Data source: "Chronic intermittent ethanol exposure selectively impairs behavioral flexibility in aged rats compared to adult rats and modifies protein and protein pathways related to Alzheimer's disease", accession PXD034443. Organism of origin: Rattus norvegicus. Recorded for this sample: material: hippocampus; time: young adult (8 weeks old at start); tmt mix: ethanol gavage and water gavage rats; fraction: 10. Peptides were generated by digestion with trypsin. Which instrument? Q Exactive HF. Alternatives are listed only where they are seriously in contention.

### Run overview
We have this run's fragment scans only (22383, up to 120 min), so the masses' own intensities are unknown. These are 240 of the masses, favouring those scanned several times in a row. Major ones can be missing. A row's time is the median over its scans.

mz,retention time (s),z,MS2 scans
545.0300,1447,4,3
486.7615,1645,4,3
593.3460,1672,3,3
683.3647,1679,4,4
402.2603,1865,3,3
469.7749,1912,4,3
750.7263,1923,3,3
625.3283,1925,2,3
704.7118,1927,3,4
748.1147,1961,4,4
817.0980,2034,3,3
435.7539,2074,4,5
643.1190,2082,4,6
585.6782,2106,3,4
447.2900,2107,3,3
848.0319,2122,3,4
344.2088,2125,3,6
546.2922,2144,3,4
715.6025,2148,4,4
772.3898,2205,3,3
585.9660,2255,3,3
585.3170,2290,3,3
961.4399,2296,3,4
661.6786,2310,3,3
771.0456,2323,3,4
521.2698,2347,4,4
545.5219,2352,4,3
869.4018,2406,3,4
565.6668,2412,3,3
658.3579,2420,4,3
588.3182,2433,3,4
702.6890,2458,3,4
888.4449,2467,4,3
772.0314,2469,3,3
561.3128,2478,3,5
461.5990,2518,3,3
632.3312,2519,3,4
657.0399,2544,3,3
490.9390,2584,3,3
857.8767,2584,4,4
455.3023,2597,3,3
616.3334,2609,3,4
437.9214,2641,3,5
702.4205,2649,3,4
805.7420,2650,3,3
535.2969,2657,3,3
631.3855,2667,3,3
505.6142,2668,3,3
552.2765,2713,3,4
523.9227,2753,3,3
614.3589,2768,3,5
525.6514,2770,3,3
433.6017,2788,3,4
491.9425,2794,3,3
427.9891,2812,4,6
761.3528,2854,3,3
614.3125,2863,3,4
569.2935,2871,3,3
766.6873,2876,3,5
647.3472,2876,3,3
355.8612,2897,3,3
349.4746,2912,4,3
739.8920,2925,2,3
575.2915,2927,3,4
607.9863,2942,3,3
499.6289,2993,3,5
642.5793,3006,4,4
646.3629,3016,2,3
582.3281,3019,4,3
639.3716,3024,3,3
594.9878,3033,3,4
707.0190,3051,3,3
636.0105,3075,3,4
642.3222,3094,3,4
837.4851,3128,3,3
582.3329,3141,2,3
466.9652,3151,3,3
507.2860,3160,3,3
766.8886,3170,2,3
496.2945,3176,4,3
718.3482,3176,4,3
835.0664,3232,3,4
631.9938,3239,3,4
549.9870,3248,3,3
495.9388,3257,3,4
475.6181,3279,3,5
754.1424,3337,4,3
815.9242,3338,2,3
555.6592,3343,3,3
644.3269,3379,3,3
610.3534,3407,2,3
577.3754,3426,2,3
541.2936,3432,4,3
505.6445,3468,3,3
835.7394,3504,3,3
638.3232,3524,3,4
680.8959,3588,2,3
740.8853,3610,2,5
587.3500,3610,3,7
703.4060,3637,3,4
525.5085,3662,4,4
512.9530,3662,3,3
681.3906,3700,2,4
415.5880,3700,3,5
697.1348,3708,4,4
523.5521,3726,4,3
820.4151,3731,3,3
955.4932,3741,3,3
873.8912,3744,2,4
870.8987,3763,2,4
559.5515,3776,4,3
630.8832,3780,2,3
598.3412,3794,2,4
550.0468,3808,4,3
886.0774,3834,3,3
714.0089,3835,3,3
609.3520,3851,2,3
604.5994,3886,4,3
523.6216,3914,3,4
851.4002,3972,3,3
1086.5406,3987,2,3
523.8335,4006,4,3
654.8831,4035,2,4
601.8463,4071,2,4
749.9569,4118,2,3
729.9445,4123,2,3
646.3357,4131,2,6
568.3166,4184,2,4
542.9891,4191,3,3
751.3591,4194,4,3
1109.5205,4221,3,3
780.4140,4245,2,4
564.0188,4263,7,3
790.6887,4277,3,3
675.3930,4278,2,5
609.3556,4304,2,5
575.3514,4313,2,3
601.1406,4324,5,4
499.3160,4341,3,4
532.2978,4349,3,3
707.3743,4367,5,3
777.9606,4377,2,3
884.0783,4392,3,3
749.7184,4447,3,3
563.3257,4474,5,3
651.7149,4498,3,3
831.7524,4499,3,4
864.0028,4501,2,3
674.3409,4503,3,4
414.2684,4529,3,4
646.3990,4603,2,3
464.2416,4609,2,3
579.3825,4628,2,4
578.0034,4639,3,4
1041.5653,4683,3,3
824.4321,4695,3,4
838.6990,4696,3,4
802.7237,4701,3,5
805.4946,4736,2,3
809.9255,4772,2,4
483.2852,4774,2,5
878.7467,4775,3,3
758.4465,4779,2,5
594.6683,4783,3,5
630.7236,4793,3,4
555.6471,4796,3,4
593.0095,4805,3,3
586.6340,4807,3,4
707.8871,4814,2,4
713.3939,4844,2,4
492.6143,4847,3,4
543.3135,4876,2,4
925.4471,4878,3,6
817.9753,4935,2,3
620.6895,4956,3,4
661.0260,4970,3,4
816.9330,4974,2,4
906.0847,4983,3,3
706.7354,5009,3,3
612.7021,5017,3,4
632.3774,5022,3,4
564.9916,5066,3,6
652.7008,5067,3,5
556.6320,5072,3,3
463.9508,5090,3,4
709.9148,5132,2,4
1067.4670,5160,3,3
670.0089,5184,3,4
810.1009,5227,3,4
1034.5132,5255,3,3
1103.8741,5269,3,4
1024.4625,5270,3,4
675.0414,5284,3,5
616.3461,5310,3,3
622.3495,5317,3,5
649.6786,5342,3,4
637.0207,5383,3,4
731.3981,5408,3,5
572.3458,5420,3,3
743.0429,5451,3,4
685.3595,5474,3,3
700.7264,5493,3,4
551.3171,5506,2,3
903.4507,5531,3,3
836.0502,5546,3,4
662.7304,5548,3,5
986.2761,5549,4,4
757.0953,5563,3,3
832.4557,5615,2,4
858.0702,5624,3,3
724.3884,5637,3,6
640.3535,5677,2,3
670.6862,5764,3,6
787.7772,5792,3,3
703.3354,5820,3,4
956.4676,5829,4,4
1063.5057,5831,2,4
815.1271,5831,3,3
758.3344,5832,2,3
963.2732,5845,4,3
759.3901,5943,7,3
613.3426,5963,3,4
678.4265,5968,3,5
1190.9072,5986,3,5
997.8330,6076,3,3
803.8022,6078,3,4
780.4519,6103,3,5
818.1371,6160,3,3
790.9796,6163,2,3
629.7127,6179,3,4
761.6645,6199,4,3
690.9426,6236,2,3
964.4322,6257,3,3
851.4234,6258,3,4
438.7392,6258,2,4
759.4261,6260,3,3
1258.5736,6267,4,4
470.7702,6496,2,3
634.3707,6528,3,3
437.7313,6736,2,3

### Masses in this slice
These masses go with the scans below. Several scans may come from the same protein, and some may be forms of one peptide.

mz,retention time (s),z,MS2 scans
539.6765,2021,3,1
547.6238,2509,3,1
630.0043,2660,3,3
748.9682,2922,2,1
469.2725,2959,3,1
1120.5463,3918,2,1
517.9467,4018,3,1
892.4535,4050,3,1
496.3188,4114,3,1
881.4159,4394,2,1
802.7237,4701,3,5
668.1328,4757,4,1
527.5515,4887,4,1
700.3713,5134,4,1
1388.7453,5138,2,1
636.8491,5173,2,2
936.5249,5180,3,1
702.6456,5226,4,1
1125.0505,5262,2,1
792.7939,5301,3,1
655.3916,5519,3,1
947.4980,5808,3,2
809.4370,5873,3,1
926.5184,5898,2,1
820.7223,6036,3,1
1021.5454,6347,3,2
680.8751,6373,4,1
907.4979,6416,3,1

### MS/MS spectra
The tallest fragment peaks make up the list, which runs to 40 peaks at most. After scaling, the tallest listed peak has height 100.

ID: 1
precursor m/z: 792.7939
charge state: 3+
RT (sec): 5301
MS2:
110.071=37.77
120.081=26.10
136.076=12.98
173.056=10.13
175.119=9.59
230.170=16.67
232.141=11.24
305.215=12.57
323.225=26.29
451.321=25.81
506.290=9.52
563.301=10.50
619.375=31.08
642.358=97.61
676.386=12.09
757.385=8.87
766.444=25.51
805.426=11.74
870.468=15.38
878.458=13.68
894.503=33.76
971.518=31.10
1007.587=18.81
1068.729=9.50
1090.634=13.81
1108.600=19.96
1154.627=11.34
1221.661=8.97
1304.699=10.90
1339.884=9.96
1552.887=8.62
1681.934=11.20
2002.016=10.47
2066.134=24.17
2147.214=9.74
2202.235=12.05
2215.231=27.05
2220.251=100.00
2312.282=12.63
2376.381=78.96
Peak labels:
* 451.321 = y1
* 878.458 = b5
* 1552.887 = b8
* 1681.934 = b9
* 2376.381 = precursor
* 136.076 = immonium Y
* 305.215 = tag ion
Likeliest peptide: (tmtpro)-Q(-nh3)AYIDK(tmtpro)LEELMK(tmtpro)
Conf.: 0.35
Not ruled out: something else [0.65]

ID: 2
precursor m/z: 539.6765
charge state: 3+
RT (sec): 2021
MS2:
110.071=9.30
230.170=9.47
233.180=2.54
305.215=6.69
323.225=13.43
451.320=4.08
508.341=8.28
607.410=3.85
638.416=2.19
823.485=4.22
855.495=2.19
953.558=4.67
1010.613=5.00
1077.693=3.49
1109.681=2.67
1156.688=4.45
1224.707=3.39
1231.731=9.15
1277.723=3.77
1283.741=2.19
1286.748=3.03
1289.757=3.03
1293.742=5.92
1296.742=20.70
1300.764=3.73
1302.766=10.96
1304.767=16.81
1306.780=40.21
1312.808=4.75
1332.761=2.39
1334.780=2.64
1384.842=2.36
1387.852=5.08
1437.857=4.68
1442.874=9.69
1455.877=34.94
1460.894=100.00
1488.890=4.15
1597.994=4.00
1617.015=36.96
Peak labels:
* 451.320 = y1
* 508.341 = y2
* 607.410 = y3
* 823.485 = y5
* 1010.613 = b4
* 1109.681 = b5
* 1617.015 = precursor
* 305.215 = tag ion
Likeliest peptide: (tmtpro)-GK(tmtpro)SEVGK(tmtpro)
Conf.: 0.90
Not ruled out: none

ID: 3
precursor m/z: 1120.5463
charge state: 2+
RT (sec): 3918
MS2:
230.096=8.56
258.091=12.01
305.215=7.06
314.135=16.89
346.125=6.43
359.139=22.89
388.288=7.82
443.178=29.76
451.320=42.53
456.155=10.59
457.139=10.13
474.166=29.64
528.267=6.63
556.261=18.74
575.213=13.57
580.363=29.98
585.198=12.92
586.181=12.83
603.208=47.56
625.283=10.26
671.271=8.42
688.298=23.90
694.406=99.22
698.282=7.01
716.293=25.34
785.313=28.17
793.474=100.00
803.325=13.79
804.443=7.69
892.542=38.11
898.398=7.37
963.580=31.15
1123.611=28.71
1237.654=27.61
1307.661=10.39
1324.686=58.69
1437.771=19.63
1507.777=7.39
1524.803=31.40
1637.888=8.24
Peak labels:
* 451.320 = y1
* 580.363 = y2
* 694.406 = y3
* 793.474 = y4
* 892.542 = y5
* 963.580 = y6
* 1123.611 = y7
* 1237.654 = y8
* 1324.686 = y9
* 1437.771 = y10
* 1524.803 = y11
* 1637.888 = y12
* 258.091 = b2
* 359.139 = b3
* 474.166 = b4
* 603.208 = b5
* 716.293 = b6
* 803.325 = b7
* 1307.661 = y9-NH3
* 1507.777 = y11-NH3
* 456.155 = b4-H2O
* 585.198 = b5-H2O
* 698.282 = b6-H2O
* 785.313 = b7-H2O
* 898.398 = b8-H2O
* 230.096 = a2
* 575.213 = a5
* 688.298 = a6
* 314.135 = internal PTD
* 346.125 = internal TDE
* 443.178 = internal PTDE
* 556.261 = internal PTDEL
* 305.215 = tag ion
Likeliest peptide: C(cam)PTDELSLSNC(cam)AVVNEK(tmtpro)
Conf.: 0.99
Not ruled out: none

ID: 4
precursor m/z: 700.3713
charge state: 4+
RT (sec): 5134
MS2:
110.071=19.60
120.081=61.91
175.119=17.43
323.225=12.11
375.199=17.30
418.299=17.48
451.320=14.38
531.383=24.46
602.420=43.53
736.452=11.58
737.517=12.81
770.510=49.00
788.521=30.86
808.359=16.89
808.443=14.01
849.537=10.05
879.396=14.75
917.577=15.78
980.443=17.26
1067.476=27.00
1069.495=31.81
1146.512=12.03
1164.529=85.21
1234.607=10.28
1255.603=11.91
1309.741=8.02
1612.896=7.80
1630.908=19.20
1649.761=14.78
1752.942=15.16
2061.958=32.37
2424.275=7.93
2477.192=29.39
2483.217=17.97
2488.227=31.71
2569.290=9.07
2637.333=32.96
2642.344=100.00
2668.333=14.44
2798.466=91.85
Peak labels: nothing assigned
Likeliest peptide: unassigned

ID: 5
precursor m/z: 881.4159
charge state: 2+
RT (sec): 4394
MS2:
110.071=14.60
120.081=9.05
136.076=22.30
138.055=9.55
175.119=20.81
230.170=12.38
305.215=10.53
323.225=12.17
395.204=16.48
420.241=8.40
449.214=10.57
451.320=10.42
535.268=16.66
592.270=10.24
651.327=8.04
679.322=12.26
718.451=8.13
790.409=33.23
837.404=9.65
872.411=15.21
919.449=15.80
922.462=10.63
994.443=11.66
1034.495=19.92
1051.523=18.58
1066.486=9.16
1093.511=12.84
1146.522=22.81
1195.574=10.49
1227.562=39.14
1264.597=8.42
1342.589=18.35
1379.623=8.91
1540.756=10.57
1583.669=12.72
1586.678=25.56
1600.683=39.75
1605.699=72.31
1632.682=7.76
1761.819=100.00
Peak labels: nothing assigned
Likeliest peptide: unidentified

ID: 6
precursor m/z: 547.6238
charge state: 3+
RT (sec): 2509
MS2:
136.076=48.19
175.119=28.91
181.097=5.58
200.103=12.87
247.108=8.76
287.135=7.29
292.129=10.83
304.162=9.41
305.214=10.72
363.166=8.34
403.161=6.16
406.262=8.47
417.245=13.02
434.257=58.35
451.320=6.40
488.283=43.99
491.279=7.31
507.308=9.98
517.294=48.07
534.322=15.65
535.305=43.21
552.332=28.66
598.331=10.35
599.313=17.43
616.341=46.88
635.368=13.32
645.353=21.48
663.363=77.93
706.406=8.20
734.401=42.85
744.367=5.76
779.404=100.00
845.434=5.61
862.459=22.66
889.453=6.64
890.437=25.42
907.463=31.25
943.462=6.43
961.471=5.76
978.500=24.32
Peak labels:
* 175.119 = y1
* 304.162 = y2
* 417.245 = y3
* 488.283 = y4
* 616.341 = y5
* 779.404 = y6
* 907.463 = y7
* 978.500 = y8
* 434.257 = b1
* 535.305 = b2
* 663.363 = b3
* 734.401 = b4
* 862.459 = b5
* 287.135 = y2-NH3
* 598.331 = y5-H2O
* 599.313 = y5-NH3
* 889.453 = y7-H2O
* 890.437 = y7-NH3
* 961.471 = y8-NH3
* 517.294 = b2-H2O
* 645.353 = b3-H2O
* 845.434 = b5-NH3
* 406.262 = a1
* 507.308 = a2
* 635.368 = a3
* 706.406 = a4
* 200.103 = internal QA
* 292.129 = internal QY
* 363.166 = internal AQY
* 136.076 = immonium Y
* 305.214 = tag ion
Likeliest peptide: (tmtpro)-ETQAQYQALER
Conf.: 0.99
Not ruled out: none

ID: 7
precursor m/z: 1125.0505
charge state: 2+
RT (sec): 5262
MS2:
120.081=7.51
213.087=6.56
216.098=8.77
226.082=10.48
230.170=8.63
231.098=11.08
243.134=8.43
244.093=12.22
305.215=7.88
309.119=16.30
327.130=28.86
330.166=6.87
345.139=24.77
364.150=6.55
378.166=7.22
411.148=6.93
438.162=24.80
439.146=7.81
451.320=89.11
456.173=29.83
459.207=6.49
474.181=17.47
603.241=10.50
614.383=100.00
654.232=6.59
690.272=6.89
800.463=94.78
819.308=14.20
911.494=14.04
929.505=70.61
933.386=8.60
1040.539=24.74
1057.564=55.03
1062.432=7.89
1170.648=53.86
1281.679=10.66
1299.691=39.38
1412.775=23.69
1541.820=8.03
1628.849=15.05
Peak labels:
* 451.320 = y1
* 614.383 = y2
* 800.463 = y3
* 929.505 = y4
* 1057.564 = y5
* 1170.648 = y6
* 1299.691 = y7
* 1412.775 = y8
* 1541.820 = y9
* 1628.849 = y10
* 244.093 = b2
* 345.139 = b3
* 474.181 = b4
* 911.494 = y4-H2O
* 1040.539 = y5-NH3
* 1281.679 = y7-H2O
* 226.082 = b2-H2O
* 327.130 = b3-H2O
* 456.173 = b4-H2O
* 603.241 = b5-H2O
* 690.272 = b6-H2O
* 819.308 = b7-H2O
* 933.386 = b8-NH3
* 1062.432 = b9-NH3
* 216.098 = a2
* 213.087 = internal TE-H2O
* 231.098 = internal TE
* 243.134 = internal EL
* 330.166 = internal SEL
* 364.150 = internal EFS
* 378.166 = internal TEF
* 459.207 = internal SELE
* 120.081 = immonium F
* 305.215 = tag ion
Likeliest peptide: ENTEFSELELQEWYK(tmtpro)
Conf.: 0.99
Not ruled out: none

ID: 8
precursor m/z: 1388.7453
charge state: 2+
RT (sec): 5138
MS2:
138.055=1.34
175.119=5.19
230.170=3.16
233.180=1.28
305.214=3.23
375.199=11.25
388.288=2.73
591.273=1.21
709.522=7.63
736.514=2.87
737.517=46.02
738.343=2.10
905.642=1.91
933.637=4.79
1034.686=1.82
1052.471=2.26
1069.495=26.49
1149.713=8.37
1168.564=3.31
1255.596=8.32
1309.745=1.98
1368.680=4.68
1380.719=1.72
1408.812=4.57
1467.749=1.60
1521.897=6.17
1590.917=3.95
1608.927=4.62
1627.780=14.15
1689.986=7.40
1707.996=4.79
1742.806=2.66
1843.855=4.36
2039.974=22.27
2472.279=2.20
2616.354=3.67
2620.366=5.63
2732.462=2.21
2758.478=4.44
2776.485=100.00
Peak labels:
* 175.119 = y1
* 375.199 = y3
* 591.273 = y5
* 738.343 = y6
* 1069.495 = y9
* 1168.564 = y10
* 1255.596 = y11
* 1368.680 = y12
* 1467.749 = y13
* 1627.780 = y14
* 1742.806 = y15
* 1843.855 = y16
* 2039.974 = y18
* 737.517 = b1
* 933.637 = b3
* 1034.686 = b4
* 1149.713 = b5
* 1309.745 = b6
* 1408.812 = b7
* 1521.897 = b8
* 1608.927 = b9
* 1707.996 = b10
* 1052.471 = y9-NH3
* 1590.917 = b9-H2O
* 1689.986 = b10-H2O
* 709.522 = a1
* 905.642 = a3
* 2776.485 = precursor
* 305.214 = tag ion
Likeliest peptide: (tmtpro)-K(tmtpro)PVTDC(cam)VISVPSFFTDAER
Conf.: 0.99
Not ruled out: none

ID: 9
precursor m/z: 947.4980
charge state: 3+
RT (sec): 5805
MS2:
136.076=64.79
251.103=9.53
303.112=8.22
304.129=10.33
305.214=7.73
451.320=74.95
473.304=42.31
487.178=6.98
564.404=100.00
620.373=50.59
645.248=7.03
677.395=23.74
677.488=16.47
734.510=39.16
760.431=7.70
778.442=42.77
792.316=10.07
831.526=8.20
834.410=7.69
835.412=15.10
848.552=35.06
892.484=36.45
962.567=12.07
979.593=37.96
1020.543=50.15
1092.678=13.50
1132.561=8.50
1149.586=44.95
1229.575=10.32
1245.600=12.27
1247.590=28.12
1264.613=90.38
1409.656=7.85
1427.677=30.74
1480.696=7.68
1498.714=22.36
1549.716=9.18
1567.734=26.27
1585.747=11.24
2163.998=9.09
Peak labels:
* 451.320 = y1
* 564.404 = y2
* 677.488 = y3
* 734.510 = y4
* 848.552 = y5
* 979.593 = y6
* 1092.678 = y7
* 473.304 = b2
* 620.373 = b3
* 677.395 = b4
* 778.442 = b5
* 892.484 = b6
* 1020.543 = b7
* 1149.586 = b8
* 1264.613 = b9
* 1427.677 = b10
* 1498.714 = b11
* 1585.747 = b12
* 2163.998 = b17
* 831.526 = y5-NH3
* 962.567 = y6-NH3
* 760.431 = b5-H2O
* 1132.561 = b8-NH3
* 1247.590 = b9-NH3
* 1409.656 = b10-H2O
* 1480.696 = b11-H2O
* 1567.734 = b12-H2O
* 251.103 = internal SY
* 303.112 = internal MNG
* 487.178 = internal NQED
* 136.076 = immonium Y
* 305.214 = tag ion
Likeliest peptide: (tmtpro)-PAFGTNQEDYASYIMNGIIK(tmtpro)
Conf.: 0.99
Not ruled out: none

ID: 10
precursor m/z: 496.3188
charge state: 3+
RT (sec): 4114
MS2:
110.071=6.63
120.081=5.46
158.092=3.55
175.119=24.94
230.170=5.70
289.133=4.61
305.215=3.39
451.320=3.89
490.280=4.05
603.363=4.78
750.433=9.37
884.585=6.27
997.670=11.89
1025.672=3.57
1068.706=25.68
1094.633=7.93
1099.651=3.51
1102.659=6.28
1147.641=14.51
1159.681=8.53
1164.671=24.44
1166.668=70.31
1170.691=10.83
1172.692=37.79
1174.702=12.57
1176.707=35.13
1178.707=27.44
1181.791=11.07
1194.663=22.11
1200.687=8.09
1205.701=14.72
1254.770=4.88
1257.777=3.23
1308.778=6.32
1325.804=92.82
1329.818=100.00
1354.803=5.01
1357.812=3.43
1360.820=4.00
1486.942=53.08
Peak labels:
* 175.119 = y1
* 490.280 = y4
* 603.363 = y5
* 750.433 = y6
* 884.585 = b2
* 997.670 = b3
* 1068.706 = b4
* 1181.791 = b5
* 158.092 = y1-NH3
* 289.133 = y2-NH3
* 1486.942 = precursor
* 120.081 = immonium F
* 305.215 = tag ion
Likeliest peptide: (tmtpro)-K(tmtpro)FLALMR
Conf.: 0.99
Not ruled out: none

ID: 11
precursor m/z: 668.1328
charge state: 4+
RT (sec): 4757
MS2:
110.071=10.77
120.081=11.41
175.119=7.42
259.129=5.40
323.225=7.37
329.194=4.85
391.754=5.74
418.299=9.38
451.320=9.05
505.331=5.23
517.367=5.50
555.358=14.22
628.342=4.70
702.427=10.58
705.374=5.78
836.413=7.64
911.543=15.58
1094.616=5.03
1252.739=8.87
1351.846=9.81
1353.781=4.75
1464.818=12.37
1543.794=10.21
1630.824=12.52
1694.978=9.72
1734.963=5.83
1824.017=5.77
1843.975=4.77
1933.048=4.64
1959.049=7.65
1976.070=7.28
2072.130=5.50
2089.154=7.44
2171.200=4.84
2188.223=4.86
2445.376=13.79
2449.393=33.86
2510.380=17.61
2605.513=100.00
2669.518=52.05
Peak labels:
* 175.119 = y1
* 329.194 = y3
* 391.754 = y7 2+
* 911.543 = y8
* 1252.739 = y11
* 1464.818 = y13
* 1734.963 = y15
* 418.299 = b1
* 517.367 = b2
* 1959.049 = b15
* 2072.130 = b16
* 1976.070 = y18-CH4SO
* 2089.154 = y19-CH4SO
* 2188.223 = y20-CH4SO
* 1353.781 = b10-CH4SO
* 1694.978 = b13-CH4SO
* 1824.017 = b14-CH4SO
* 2669.518 = precursor
Likeliest peptide: (tmtpro)-LVIGM(ox)TNRPDLIDEALLRPGR
Conf.: 0.99
Not ruled out: none

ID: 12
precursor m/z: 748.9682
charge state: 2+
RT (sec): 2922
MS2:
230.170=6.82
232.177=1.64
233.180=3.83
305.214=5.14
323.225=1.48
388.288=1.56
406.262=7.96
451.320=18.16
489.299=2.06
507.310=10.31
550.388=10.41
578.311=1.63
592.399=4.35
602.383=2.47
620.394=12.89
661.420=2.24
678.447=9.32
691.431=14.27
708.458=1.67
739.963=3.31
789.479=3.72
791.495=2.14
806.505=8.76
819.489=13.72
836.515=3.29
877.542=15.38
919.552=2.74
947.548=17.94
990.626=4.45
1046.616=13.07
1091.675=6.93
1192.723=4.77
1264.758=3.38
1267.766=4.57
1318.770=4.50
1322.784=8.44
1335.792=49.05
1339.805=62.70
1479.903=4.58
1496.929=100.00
Peak labels:
* 451.320 = y1
* 550.388 = y2
* 678.447 = y3
* 806.505 = y4
* 877.542 = y5
* 990.626 = y6
* 1091.675 = y7
* 406.262 = b1
* 507.310 = b2
* 620.394 = b3
* 691.431 = b4
* 819.489 = b5
* 947.548 = b6
* 1046.616 = b7
* 661.420 = y3-NH3
* 789.479 = y4-NH3
* 489.299 = b2-H2O
* 602.383 = b3-H2O
* 592.399 = a3
* 791.495 = a5
* 919.552 = a6
* 739.963 = precursor-H2O 2+
* 1496.929 = precursor
* 305.214 = tag ion
Likeliest peptide: (tmtpro)-TTIAQQVK(tmtpro)
Conf.: 0.99
Not ruled out: none

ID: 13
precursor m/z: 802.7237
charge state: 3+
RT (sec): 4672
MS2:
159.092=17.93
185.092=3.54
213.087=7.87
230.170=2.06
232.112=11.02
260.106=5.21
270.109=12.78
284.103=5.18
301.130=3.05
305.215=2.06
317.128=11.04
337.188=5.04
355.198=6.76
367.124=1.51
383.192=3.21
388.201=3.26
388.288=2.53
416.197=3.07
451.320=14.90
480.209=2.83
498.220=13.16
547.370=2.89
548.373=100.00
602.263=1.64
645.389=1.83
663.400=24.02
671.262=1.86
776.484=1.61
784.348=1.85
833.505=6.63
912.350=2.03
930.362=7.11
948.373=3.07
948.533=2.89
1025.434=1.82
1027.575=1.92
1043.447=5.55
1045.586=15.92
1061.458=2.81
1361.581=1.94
Peak labels:
* 451.320 = y1
* 548.373 = y2
* 663.400 = y3
* 776.484 = y4
* 833.505 = y5
* 948.533 = y6
* 1045.586 = y7
* 260.106 = b2
* 317.128 = b3
* 416.197 = b4
* 602.263 = b6
* 948.373 = b10
* 1061.458 = b11
* 1361.581 = b13
* 645.389 = y3-H2O
* 1027.575 = y7-H2O
* 930.362 = b10-H2O
* 1043.447 = b11-H2O
* 232.112 = a2
* 388.201 = a4
* 185.092 = internal PD-CO
* 213.087 = internal PD
* 270.109 = internal PDG
* 301.130 = internal WN
* 383.192 = internal PDGI
* 498.220 = internal PDGID
* 159.092 = immonium W
* 305.215 = tag ion
Likeliest peptide: C(cam)VGVGESDGSIWNPDGIDPK(tmtpro)
Conf.: 0.99
Not ruled out: none

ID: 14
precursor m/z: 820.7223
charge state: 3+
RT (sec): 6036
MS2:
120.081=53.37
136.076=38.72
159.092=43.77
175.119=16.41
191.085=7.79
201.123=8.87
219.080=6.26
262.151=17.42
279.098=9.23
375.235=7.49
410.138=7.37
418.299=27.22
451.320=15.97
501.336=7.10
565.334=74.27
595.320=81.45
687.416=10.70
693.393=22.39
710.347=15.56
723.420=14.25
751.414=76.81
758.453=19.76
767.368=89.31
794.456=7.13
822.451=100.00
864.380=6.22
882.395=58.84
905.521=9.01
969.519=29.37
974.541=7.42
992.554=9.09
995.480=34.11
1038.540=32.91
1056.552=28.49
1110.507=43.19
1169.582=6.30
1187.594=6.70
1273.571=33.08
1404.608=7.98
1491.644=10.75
Peak labels:
* 175.119 = y1
* 262.151 = y2
* 375.235 = y3
* 595.320 = y5
* 710.347 = y6
* 767.368 = y7
* 882.395 = y8
* 995.480 = y9
* 1110.507 = y10
* 1273.571 = y11
* 1404.608 = y12
* 1491.644 = y13
* 418.299 = b1
* 565.334 = b2
* 751.414 = b3
* 822.451 = b4
* 969.519 = b5
* 1056.552 = b6
* 1187.594 = b7
* 864.380 = y8-H2O
* 501.336 = b2-CH4SO
* 687.416 = b3-CH4SO
* 758.453 = b4-CH4SO
* 905.521 = b5-CH4SO
* 992.554 = b6-CH4SO
* 1038.540 = b6-H2O
* 1169.582 = b7-H2O
* 723.420 = a3
* 794.456 = a4
* 191.085 = internal SM-CO
* 201.123 = internal IS
* 219.080 = internal SM
* 279.098 = internal YD
* 410.138 = internal MYD
* 120.081 = immonium F
* 136.076 = immonium Y
* 159.092 = immonium W
Likeliest peptide: (tmtpro)-LM(ox)WAFSMYDLDGN(deam)GYISR
Conf.: 0.98
Not ruled out: none

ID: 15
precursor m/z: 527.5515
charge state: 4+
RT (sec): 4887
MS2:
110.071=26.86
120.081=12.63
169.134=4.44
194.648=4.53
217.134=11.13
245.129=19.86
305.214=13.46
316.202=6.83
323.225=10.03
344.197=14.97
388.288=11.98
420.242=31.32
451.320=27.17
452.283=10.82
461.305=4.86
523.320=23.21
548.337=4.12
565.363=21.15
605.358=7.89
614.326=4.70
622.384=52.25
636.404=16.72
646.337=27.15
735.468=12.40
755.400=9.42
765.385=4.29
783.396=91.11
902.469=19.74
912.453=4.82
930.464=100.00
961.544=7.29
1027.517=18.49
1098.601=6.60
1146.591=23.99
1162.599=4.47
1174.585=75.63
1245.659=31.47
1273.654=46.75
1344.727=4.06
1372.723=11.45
Peak labels:
* 451.320 = y1
* 565.363 = y2
* 622.384 = y3
* 735.468 = y4
* 420.242 = b1
* 646.337 = b3
* 783.396 = b4
* 930.464 = b5
* 1027.517 = b6
* 1174.585 = b7
* 1273.654 = b8
* 1372.723 = b9
* 548.337 = y2-NH3
* 605.358 = y3-NH3
* 765.385 = b4-H2O
* 912.453 = b5-H2O
* 755.400 = a4
* 902.469 = a5
* 1146.591 = a7
* 1245.659 = a8
* 1344.727 = a9
* 217.134 = internal FP-CO
* 245.129 = internal FP
* 344.197 = internal PFV
* 110.071 = immonium H
* 120.081 = immonium F
* 305.214 = tag ion
Likeliest peptide: (tmtpro)-DPEHFPFVVLGNK(tmtpro)
Conf.: 0.99
Not ruled out: none

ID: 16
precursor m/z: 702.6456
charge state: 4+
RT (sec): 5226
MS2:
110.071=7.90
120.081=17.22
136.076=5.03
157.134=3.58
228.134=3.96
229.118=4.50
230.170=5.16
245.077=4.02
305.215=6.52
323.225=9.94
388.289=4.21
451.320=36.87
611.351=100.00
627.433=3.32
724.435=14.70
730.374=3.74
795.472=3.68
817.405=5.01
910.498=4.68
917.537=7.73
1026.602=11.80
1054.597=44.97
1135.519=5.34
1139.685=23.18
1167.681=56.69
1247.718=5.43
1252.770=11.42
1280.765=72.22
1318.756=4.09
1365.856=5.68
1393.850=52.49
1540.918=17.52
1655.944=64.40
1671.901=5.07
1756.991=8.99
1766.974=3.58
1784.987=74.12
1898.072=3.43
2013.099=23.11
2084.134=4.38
Peak labels:
* 451.320 = y1
* 611.351 = y2
* 724.435 = y3
* 795.472 = y4
* 910.498 = y5
* 917.537 = b7
* 1054.597 = b8
* 1167.681 = b9
* 1280.765 = b10
* 1393.850 = b11
* 1540.918 = b12
* 1655.944 = b13
* 1784.987 = b14
* 1898.072 = b15
* 2013.099 = b16
* 2084.134 = b17
* 1766.974 = b14-H2O
* 1026.602 = a8
* 1139.685 = a9
* 1252.770 = a10
* 1365.856 = a11
* 1756.991 = a14
* 229.118 = internal ID
* 245.077 = internal DE
* 110.071 = immonium H
* 120.081 = immonium F
* 305.215 = tag ion
Likeliest peptide: (tmtpro)-LGANSGLHIIIFDEIDAIC(cam)K(tmtpro)
Conf.: 0.99
Not ruled out: none

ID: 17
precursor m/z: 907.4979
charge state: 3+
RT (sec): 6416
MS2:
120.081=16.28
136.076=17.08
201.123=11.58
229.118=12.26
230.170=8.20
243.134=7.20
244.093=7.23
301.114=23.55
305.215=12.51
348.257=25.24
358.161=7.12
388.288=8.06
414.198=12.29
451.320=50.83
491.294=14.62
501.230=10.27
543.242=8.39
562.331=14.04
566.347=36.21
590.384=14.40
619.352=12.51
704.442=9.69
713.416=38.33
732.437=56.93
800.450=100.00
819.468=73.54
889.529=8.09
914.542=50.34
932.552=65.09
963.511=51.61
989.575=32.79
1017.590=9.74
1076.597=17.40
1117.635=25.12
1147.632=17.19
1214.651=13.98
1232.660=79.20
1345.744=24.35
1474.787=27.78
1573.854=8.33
Peak labels:
* 451.320 = y1
* 566.347 = y2
* 713.416 = y3
* 800.450 = y4
* 963.511 = y5
* 1076.597 = y6
* 1147.632 = y7
* 491.294 = b1
* 562.331 = b2
* 619.352 = b3
* 732.437 = b4
* 819.468 = b5
* 932.552 = b6
* 989.575 = b7
* 1117.635 = b8
* 1232.660 = b9
* 1345.744 = b10
* 1474.787 = b11
* 1573.854 = b12
* 914.542 = b6-H2O
* 1214.651 = b9-H2O
* 704.442 = a4
* 201.123 = internal LS
* 229.118 = internal DI
* 243.134 = internal IE
* 244.093 = internal QD
* 301.114 = internal GQD
* 358.161 = internal DIE
* 414.198 = internal IGQD
* 120.081 = immonium F
* 136.076 = immonium Y
* 305.215 = tag ion
Likeliest peptide: (tmtpro)-WAGLSIGQDIEVALYSFDK(tmtpro)
Conf.: 0.99
Not ruled out: none

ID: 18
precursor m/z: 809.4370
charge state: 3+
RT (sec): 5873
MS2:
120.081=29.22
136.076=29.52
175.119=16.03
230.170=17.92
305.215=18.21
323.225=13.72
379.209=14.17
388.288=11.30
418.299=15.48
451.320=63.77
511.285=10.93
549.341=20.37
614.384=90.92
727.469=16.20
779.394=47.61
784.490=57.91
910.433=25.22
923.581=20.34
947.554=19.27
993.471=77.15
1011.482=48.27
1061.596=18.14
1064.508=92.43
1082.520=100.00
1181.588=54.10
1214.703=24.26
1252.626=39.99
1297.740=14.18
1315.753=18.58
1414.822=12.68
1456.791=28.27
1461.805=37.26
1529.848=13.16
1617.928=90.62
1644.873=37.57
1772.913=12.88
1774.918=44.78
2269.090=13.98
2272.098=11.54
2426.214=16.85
Peak labels:
* 451.320 = y1
* 614.384 = y2
* 727.469 = y3
* 784.490 = y4
* 947.554 = y5
* 1061.596 = y6
* 418.299 = b1
* 549.341 = b2
* 779.394 = b4
* 910.433 = b5
* 1011.482 = b6
* 1082.520 = b7
* 1181.588 = b8
* 1252.626 = b9
* 993.471 = b6-H2O
* 1064.508 = b7-H2O
* 136.076 = immonium Y
* 305.215 = tag ion
Likeliest peptide: (tmtpro)-LMN(deam)DMTAVALNYGIYK(tmtpro)
Conf.: 0.95
Not ruled out: none

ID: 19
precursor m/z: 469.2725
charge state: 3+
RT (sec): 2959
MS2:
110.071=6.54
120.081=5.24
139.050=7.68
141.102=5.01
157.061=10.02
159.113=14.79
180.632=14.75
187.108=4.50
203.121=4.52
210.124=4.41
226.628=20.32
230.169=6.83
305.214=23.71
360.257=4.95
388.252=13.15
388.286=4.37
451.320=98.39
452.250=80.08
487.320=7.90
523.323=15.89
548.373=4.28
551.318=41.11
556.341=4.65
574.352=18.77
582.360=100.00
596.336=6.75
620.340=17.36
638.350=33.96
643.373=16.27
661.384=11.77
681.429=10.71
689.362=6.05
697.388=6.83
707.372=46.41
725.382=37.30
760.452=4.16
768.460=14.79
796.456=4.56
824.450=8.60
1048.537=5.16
Peak labels:
* 451.320 = y1
* 582.360 = y2
* 681.429 = y3
* 768.460 = y4
* 452.250 = b1
* 551.318 = b2
* 638.350 = b3
* 725.382 = b4
* 824.450 = b5
* 487.320 = b2-CH4SO
* 574.352 = b3-CH4SO
* 620.340 = b3-H2O
* 661.384 = b4-CH4SO
* 707.372 = b4-H2O
* 760.452 = b5-CH4SO
* 523.323 = a2
* 697.388 = a4
* 796.456 = a5
* 159.113 = internal VS-CO
* 187.108 = internal VS
* 305.214 = tag ion
Likeliest peptide: (tmtpro)-M(ox)VSSVMK(tmtpro)
Conf.: 0.99
Not ruled out: none

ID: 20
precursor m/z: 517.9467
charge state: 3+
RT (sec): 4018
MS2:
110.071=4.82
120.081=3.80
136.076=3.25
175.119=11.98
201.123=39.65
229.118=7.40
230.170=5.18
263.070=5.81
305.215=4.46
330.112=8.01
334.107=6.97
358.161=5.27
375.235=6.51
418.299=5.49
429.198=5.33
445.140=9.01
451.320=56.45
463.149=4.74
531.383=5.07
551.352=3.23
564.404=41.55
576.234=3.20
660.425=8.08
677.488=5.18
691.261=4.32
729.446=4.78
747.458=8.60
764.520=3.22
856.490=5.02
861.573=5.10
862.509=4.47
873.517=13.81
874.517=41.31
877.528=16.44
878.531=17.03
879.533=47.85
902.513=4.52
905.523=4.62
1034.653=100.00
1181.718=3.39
Peak labels:
* 451.320 = y1
* 564.404 = y2
* 677.488 = y3
* 764.520 = y4
* 861.573 = y5
* 229.118 = b2
* 358.161 = b3
* 429.198 = b4
* 576.234 = b5
* 691.261 = b6
* 201.123 = a2
* 334.107 = internal AM(ox)D
* 463.149 = internal EAM(ox)D
* 305.215 = tag ion
Likeliest peptide: DIEAM(ox)DPSILK(tmtpro)
Conf.: 0.99
Not ruled out: none

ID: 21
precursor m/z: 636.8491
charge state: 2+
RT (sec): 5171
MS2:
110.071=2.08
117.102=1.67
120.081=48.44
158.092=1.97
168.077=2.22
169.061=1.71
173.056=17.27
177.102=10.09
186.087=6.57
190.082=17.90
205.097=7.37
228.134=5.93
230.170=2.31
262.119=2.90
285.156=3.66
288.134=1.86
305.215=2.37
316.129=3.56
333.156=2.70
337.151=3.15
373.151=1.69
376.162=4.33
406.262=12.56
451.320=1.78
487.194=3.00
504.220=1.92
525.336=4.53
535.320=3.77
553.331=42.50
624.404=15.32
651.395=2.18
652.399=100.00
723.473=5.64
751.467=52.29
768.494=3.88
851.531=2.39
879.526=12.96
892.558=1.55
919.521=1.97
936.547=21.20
Peak labels:
* 190.082 = y2
* 337.151 = y3
* 406.262 = b1
* 553.331 = b2
* 652.399 = b3
* 751.467 = b4
* 879.526 = b5
* 936.547 = b6
* 173.056 = y2-NH3
* 376.162 = y4-H2O
* 535.320 = b2-H2O
* 919.521 = b6-NH3
* 525.336 = a2
* 624.404 = a3
* 723.473 = a4
* 851.531 = a5
* 158.092 = internal QG-CO
* 177.102 = internal GF-CO
* 186.087 = internal QG
* 205.097 = internal GF
* 228.134 = internal VQ
* 262.119 = internal GFG
* 285.156 = internal VQG
* 333.156 = internal QGF
* 120.081 = immonium F
* 305.215 = tag ion
Likeliest peptide: (tmtpro)-TFVVQGFGN
Conf.: 0.99
Not ruled out: none

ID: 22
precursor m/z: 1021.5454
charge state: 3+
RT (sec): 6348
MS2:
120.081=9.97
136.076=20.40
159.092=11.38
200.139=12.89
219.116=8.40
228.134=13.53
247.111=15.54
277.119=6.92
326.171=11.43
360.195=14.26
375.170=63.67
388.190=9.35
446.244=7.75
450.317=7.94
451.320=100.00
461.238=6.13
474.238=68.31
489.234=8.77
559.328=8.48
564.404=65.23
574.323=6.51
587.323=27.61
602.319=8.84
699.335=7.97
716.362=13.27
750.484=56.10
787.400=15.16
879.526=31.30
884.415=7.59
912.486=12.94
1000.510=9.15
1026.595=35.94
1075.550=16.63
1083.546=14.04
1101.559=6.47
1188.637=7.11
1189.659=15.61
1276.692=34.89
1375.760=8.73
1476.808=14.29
Peak labels:
* 451.320 = y1
* 564.404 = y2
* 750.484 = y3
* 879.526 = y4
* 1026.595 = y5
* 1189.659 = y6
* 1276.692 = y7
* 1375.760 = y8
* 1476.808 = y9
* 228.134 = b2
* 375.170 = b3
* 474.238 = b4
* 587.323 = b5
* 912.486 = b8
* 1075.550 = b9
* 1188.637 = b10
* 200.139 = a2
* 446.244 = a4
* 559.328 = a5
* 219.116 = internal M(ox)V-CO
* 247.111 = internal M(ox)V
* 277.119 = internal FE
* 326.171 = internal IPD
* 360.195 = internal IM(ox)V
* 489.234 = internal PDLY
* 602.319 = internal PDLYL
* 716.362 = internal PDLYLN
* 120.081 = immonium F
* 136.076 = immonium Y
* 159.092 = immonium W
Likeliest peptide: NIM(ox)VIPDLYLNAGGVTVSYFEWLK(tmtpro)
Conf.: 0.99
Not ruled out: none

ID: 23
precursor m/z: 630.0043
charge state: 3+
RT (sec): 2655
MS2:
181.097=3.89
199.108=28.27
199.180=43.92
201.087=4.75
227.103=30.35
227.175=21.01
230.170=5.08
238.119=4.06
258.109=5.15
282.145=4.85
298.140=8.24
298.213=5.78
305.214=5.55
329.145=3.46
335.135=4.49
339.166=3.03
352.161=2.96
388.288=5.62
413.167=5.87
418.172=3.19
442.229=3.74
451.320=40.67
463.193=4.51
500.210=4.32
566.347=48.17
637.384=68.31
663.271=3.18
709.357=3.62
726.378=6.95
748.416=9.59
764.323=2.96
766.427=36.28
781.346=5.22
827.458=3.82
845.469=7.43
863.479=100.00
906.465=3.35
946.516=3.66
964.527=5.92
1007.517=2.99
Peak labels:
* 451.320 = y1
* 566.347 = y2
* 637.384 = y3
* 766.427 = y4
* 863.479 = y5
* 964.527 = y6
* 227.175 = b2
* 298.213 = b3
* 726.378 = b8
* 748.416 = y4-H2O
* 845.469 = y5-H2O
* 946.516 = y6-H2O
* 709.357 = b8-NH3
* 906.465 = b10-H2O
* 1007.517 = b11-H2O
* 199.180 = a2
* 181.097 = internal PT-H2O
* 199.108 = internal PT
* 201.087 = internal AE
* 227.103 = internal PE
* 258.109 = internal AEG
* 298.140 = internal PEA
* 329.145 = internal AEGA
* 413.167 = internal PEAD
* 305.214 = tag ion
Likeliest peptide: IIAEGANGPTTPEADK(tmtpro)
Conf.: 0.99
Not ruled out: none

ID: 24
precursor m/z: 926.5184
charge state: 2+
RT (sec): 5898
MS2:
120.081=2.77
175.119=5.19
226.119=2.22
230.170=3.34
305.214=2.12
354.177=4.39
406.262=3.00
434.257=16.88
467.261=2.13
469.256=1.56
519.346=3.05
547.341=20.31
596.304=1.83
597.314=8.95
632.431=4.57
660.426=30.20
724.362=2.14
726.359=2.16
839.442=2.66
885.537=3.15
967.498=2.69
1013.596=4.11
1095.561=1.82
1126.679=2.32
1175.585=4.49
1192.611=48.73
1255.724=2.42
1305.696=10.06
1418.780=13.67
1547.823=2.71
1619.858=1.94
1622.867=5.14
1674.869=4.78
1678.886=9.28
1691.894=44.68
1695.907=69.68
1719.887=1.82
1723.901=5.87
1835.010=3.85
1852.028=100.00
Peak labels:
* 175.119 = y1
* 469.256 = y3
* 597.314 = y4
* 726.359 = y5
* 839.442 = y6
* 967.498 = y7
* 1095.561 = y8
* 1192.611 = y9
* 1305.696 = y10
* 1418.780 = y11
* 434.257 = b1
* 547.341 = b2
* 660.426 = b3
* 885.537 = b5
* 1013.596 = b6
* 1126.679 = b7
* 1255.724 = b8
* 1175.585 = y9-NH3
* 406.262 = a1
* 519.346 = a2
* 632.431 = a3
* 1852.028 = precursor
* 226.119 = internal PQ
* 354.177 = internal PQQ
* 467.261 = internal LPQQ
* 596.304 = internal PQQLE
* 724.362 = internal PQQLEQ
* 120.081 = immonium F
* 305.214 = tag ion
Likeliest peptide: (tmtpro)-ELLPQQLEQFFR
Conf.: 0.99
Not ruled out: none

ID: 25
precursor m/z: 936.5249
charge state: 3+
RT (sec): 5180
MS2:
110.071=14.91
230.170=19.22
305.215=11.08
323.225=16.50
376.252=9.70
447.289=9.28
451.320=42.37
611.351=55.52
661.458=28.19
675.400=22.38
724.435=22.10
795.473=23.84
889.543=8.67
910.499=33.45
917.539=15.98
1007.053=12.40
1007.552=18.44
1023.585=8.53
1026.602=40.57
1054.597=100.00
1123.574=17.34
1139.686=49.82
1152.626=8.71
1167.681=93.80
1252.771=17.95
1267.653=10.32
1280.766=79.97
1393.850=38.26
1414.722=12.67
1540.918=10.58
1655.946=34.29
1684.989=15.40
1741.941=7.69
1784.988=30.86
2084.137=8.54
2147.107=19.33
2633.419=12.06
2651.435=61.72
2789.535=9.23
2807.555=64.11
The same neutral mass as scan 16, at another charge. The peaks in common include that scan's b13, b14, b17, y1, y2, y3, y4 and y5.
Peak labels:
* 451.320 = y1
* 611.351 = y2
* 724.435 = y3
* 795.473 = y4
* 910.499 = y5
* 1023.585 = y6
* 1152.626 = y7
* 1267.653 = y8
* 1414.722 = y9
* 917.539 = b7
* 1054.597 = b8
* 1167.681 = b9
* 1280.766 = b10
* 1393.850 = b11
* 1540.918 = b12
* 1655.946 = b13
* 1784.988 = b14
* 1007.053 = b16 2+
* 2084.137 = b17
* 889.543 = a7
* 1026.602 = a8
* 1139.686 = a9
* 1252.771 = a10
* 2807.555 = precursor
* 110.071 = immonium H
* 305.215 = tag ion
* 1007.552 = b16 2+ iso1
Likeliest peptide: (tmtpro)-LGANSGLHIIIFDEIDAIC(cam)K(tmtpro)
Conf.: 0.99
Not ruled out: none

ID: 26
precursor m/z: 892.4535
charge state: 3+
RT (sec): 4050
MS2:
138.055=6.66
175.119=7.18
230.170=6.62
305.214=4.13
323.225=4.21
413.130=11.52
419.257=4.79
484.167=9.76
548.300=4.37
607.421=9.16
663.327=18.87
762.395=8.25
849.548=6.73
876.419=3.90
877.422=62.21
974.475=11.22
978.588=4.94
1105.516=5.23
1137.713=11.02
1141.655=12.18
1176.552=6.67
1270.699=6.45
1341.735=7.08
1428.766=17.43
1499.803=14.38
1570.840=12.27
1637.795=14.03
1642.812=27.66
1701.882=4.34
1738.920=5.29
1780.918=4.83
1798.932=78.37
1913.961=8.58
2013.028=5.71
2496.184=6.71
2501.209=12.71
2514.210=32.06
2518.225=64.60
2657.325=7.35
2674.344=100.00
Peak labels:
* 175.119 = y1
* 607.421 = y2
* 849.548 = y4
* 978.588 = y5
* 1141.655 = y6
* 1270.699 = y7
* 1341.735 = y8
* 1428.766 = y9
* 1499.803 = y10
* 1570.840 = y11
* 1701.882 = y12
* 1798.932 = y13
* 1913.961 = y14
* 2013.028 = y15
* 419.257 = b1
* 548.300 = b2
* 663.327 = b3
* 762.395 = b4
* 877.422 = b5
* 974.475 = b6
* 1105.516 = b7
* 1176.552 = b8
* 1780.918 = y13-H2O
* 305.214 = tag ion
Likeliest peptide: (tmtpro)-NEDVDPMAASAEYELEK(tmtpro)R
Conf.: 0.99
Not ruled out: none

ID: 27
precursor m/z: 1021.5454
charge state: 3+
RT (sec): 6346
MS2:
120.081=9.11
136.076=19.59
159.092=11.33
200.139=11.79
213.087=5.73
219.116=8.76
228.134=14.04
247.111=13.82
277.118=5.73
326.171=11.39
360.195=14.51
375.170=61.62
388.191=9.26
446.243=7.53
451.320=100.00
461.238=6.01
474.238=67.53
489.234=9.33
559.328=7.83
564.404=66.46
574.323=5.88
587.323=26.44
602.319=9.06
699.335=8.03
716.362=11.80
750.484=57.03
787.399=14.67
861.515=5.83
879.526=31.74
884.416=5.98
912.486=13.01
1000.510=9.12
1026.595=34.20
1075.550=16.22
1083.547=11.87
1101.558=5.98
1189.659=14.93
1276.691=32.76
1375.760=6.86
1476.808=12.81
Same precursor as scan 22 and at about the same time. Recurring here: that scan's y2, y3, y4, y5, y6, y7, y8 and y9.
Peak labels:
* 451.320 = y1
* 564.404 = y2
* 750.484 = y3
* 879.526 = y4
* 1026.595 = y5
* 1189.659 = y6
* 1276.691 = y7
* 1375.760 = y8
* 1476.808 = y9
* 228.134 = b2
* 375.170 = b3
* 474.238 = b4
* 587.323 = b5
* 912.486 = b8
* 1075.550 = b9
* 861.515 = y4-H2O
* 200.139 = a2
* 446.243 = a4
* 559.328 = a5
* 213.087 = internal PD
* 219.116 = internal M(ox)V-CO
* 247.111 = internal M(ox)V
* 277.118 = internal FE
* 326.171 = internal IPD
* 360.195 = internal IM(ox)V
* 489.234 = internal PDLY
* 602.319 = internal PDLYL
* 716.362 = internal PDLYLN
* 120.081 = immonium F
* 136.076 = immonium Y
* 159.092 = immonium W
Likeliest peptide: NIM(ox)VIPDLYLNAGGVTVSYFEWLK(tmtpro)
Conf.: 0.99
Not ruled out: none

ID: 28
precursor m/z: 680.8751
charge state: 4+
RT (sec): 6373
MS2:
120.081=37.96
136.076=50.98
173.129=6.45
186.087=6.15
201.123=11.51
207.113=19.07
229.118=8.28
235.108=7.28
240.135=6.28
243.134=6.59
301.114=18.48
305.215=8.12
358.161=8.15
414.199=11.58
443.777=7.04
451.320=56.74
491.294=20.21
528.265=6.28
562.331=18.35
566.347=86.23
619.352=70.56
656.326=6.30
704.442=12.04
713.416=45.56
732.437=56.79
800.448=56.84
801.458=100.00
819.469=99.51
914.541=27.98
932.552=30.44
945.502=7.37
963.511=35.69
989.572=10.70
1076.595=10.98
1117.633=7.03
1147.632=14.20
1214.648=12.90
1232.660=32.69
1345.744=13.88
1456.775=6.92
Same neutral mass as scan 17, at another charge. The peaks in common include scan 17's b10, y1, y2, y3, y4, y5, y6 and y7.
Peak labels:
* 451.320 = y1
* 566.347 = y2
* 713.416 = y3
* 800.448 = y4
* 963.511 = y5
* 1076.595 = y6
* 1147.632 = y7
* 491.294 = b1
* 562.331 = b2
* 619.352 = b3
* 732.437 = b4
* 819.469 = b5
* 932.552 = b6
* 989.572 = b7
* 1117.633 = b8
* 1232.660 = b9
* 1345.744 = b10
* 945.502 = y5-H2O
* 801.458 = b5-H2O
* 914.541 = b6-H2O
* 1214.648 = b9-H2O
* 1456.775 = b11-H2O
* 704.442 = a4
* 173.129 = internal LS-CO
* 186.087 = internal GQ
* 201.123 = internal LS
* 207.113 = internal SF-CO
* 229.118 = internal DI
* 235.108 = internal SF
* 243.134 = internal IE
* 301.114 = internal GQD
* 358.161 = internal DIE
* 414.199 = internal IGQD
* 120.081 = immonium F
* 136.076 = immonium Y
* 305.215 = tag ion
Likeliest peptide: (tmtpro)-WAGLSIGQDIEVALYSFDK(tmtpro)
Conf.: 0.99
Not ruled out: none

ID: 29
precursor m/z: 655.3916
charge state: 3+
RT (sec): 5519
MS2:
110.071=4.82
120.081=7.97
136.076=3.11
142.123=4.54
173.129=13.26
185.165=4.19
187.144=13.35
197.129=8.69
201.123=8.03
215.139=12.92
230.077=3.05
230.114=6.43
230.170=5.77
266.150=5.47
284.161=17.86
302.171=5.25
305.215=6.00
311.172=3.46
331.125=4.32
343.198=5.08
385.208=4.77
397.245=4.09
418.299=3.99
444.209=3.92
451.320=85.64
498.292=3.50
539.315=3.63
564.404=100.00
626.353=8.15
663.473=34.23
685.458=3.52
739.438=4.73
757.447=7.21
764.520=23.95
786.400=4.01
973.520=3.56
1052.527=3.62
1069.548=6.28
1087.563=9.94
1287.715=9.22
Peak labels:
* 451.320 = y1
* 564.404 = y2
* 663.473 = y3
* 764.520 = y4
* 215.139 = b2
* 302.171 = b3
* 757.447 = b7
* 973.520 = b9
* 1087.563 = b10
* 197.129 = b2-H2O
* 284.161 = b3-H2O
* 397.245 = b4-H2O
* 498.292 = b5-H2O
* 626.353 = b6-H2O
* 739.438 = b7-H2O
* 1069.548 = b10-H2O
* 187.144 = a2
* 173.129 = internal SL-CO
* 201.123 = internal SL
* 230.077 = internal DN
* 230.114 = internal TQ
* 331.125 = internal TDN
* 343.198 = internal LTQ
* 444.209 = internal LTDN
* 305.215 = tag ion
Likeliest peptide: ITSLTQLTDNLTVLK(tmtpro)
Conf.: 0.99
Not ruled out: none

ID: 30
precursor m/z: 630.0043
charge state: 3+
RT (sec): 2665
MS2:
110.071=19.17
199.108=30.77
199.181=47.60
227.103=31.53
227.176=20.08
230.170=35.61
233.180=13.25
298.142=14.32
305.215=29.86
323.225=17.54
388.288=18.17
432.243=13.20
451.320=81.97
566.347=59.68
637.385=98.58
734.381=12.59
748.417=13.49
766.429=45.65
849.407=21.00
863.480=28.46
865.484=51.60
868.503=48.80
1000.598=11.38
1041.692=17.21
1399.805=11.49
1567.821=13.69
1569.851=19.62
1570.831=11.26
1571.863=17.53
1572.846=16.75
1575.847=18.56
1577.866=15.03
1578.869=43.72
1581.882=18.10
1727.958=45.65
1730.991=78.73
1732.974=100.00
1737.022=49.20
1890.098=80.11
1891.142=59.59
Same precursor as scan 23 and at about the same time. Recurring here: that scan's b2, y1, y2, y3, y4 and y5.
Peak labels:
* 451.320 = y1
* 566.347 = y2
* 637.385 = y3
* 766.429 = y4
* 863.480 = y5
* 432.243 = y5 2+
* 227.176 = b2
* 748.417 = y4-H2O
* 199.181 = a2
* 298.142 = internal PEA
* 305.215 = tag ion
Likeliest peptide: IIAEGANGPTTPEADK(tmtpro)
Conf.: 0.90
Not ruled out: none

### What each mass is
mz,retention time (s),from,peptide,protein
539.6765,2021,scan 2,(tmtpro)-GK(tmtpro)SEVGK(tmtpro),Hmgb2
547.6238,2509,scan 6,(tmtpro)-ETQAQYQALER,Ppp1r9b
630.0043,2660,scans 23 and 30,IIAEGANGPTTPEADK(tmtpro),Glud1
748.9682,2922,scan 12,(tmtpro)-TTIAQQVK(tmtpro),Nsf
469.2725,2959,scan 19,(tmtpro)-M(ox)VSSVMK(tmtpro),Hpca (or a close relative)
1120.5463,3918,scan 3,C(cam)PTDELSLSNC(cam)AVVNEK(tmtpro),Nsf
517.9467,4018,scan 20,DIEAM(ox)DPSILK(tmtpro),Nsf
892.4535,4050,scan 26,(tmtpro)-NEDVDPMAASAEYELEK(tmtpro)R,Ppp1r9b
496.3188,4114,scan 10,(tmtpro)-K(tmtpro)FLALMR,Nsf
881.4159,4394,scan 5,unknown,-
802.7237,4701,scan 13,C(cam)VGVGESDGSIWNPDGIDPK(tmtpro),Glud1
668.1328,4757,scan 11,(tmtpro)-LVIGM(ox)TNRPDLIDEALLRPGR,Nsf
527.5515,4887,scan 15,(tmtpro)-DPEHFPFVVLGNK(tmtpro),Rab9b
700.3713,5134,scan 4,unknown,-
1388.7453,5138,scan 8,(tmtpro)-K(tmtpro)PVTDC(cam)VISVPSFFTDAER,Hsph1
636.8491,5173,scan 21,(tmtpro)-TFVVQGFGN,Glud1
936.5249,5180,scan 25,(tmtpro)-LGANSGLHIIIFDEIDAIC(cam)K(tmtpro),Nsf
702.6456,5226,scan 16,(tmtpro)-LGANSGLHIIIFDEIDAIC(cam)K(tmtpro),Nsf
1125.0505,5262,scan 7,ENTEFSELELQEWYK(tmtpro),Hpca
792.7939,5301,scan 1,(tmtpro)-Q(-nh3)AYIDK(tmtpro)LEELMK(tmtpro) (only a guess),"Hsph1, if the peptide is right"
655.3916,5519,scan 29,ITSLTQLTDNLTVLK(tmtpro),Trim32
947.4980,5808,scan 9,(tmtpro)-PAFGTNQEDYASYIMNGIIK(tmtpro),Nsf
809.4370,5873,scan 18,(tmtpro)-LMN(deam)DMTAVALNYGIYK(tmtpro),Hsph1
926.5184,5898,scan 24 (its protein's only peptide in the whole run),(tmtpro)-ELLPQQLEQFFR,Ca14 (rests on one peptide)
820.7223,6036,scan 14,(tmtpro)-LM(ox)WAFSMYDLDGN(deam)GYISR,Hpca
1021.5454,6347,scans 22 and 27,NIM(ox)VIPDLYLNAGGVTVSYFEWLK(tmtpro),Glud1
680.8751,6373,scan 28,(tmtpro)-WAGLSIGQDIEVALYSFDK(tmtpro),Nsf
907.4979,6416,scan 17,(tmtpro)-WAGLSIGQDIEVALYSFDK(tmtpro),Nsf

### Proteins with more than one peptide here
- Scans 3, 9, 10, 11, 12, 16, 17, 20, 25 and 28: 8 peptides of Vesicle-fusing ATPase (Nsf, Q9QUL6). These scans cover residues 11-27, 69-87, 151-161, 316-335, 368-388, 490-509, 692-699 and 728-734 of its 744 residues.
- Scans 6 and 26: 2 peptides of Neurabin-2 (Ppp1r9b, O35274). These scans cover residues 471-488 and 743-753 of its 817 residues.
- Scans 7, 14 and 19: 3 peptides of Neuron-specific calcium-binding protein hippocalcin (Hpca, P84076). These scans cover residues 18-32, 101-118 and 131-137 of its 193 residues. 1 of the peptides could also come from a close relative.
- Scans 8 and 18: 2 peptides of Heat shock protein 105 kDa (Hsph1, Q66HA8). These scans cover residues 135-153 and 170-185 of its 858 residues. Scan 1 may belong here too.
- Scans 13, 21, 22, 23, 27 and 30: 4 peptides of Glutamate dehydrogenase 1, mitochondrial (Glud1, P10860). These scans cover residues 303-311, 327-346, 400-415 and 421-444 of its 558 residues.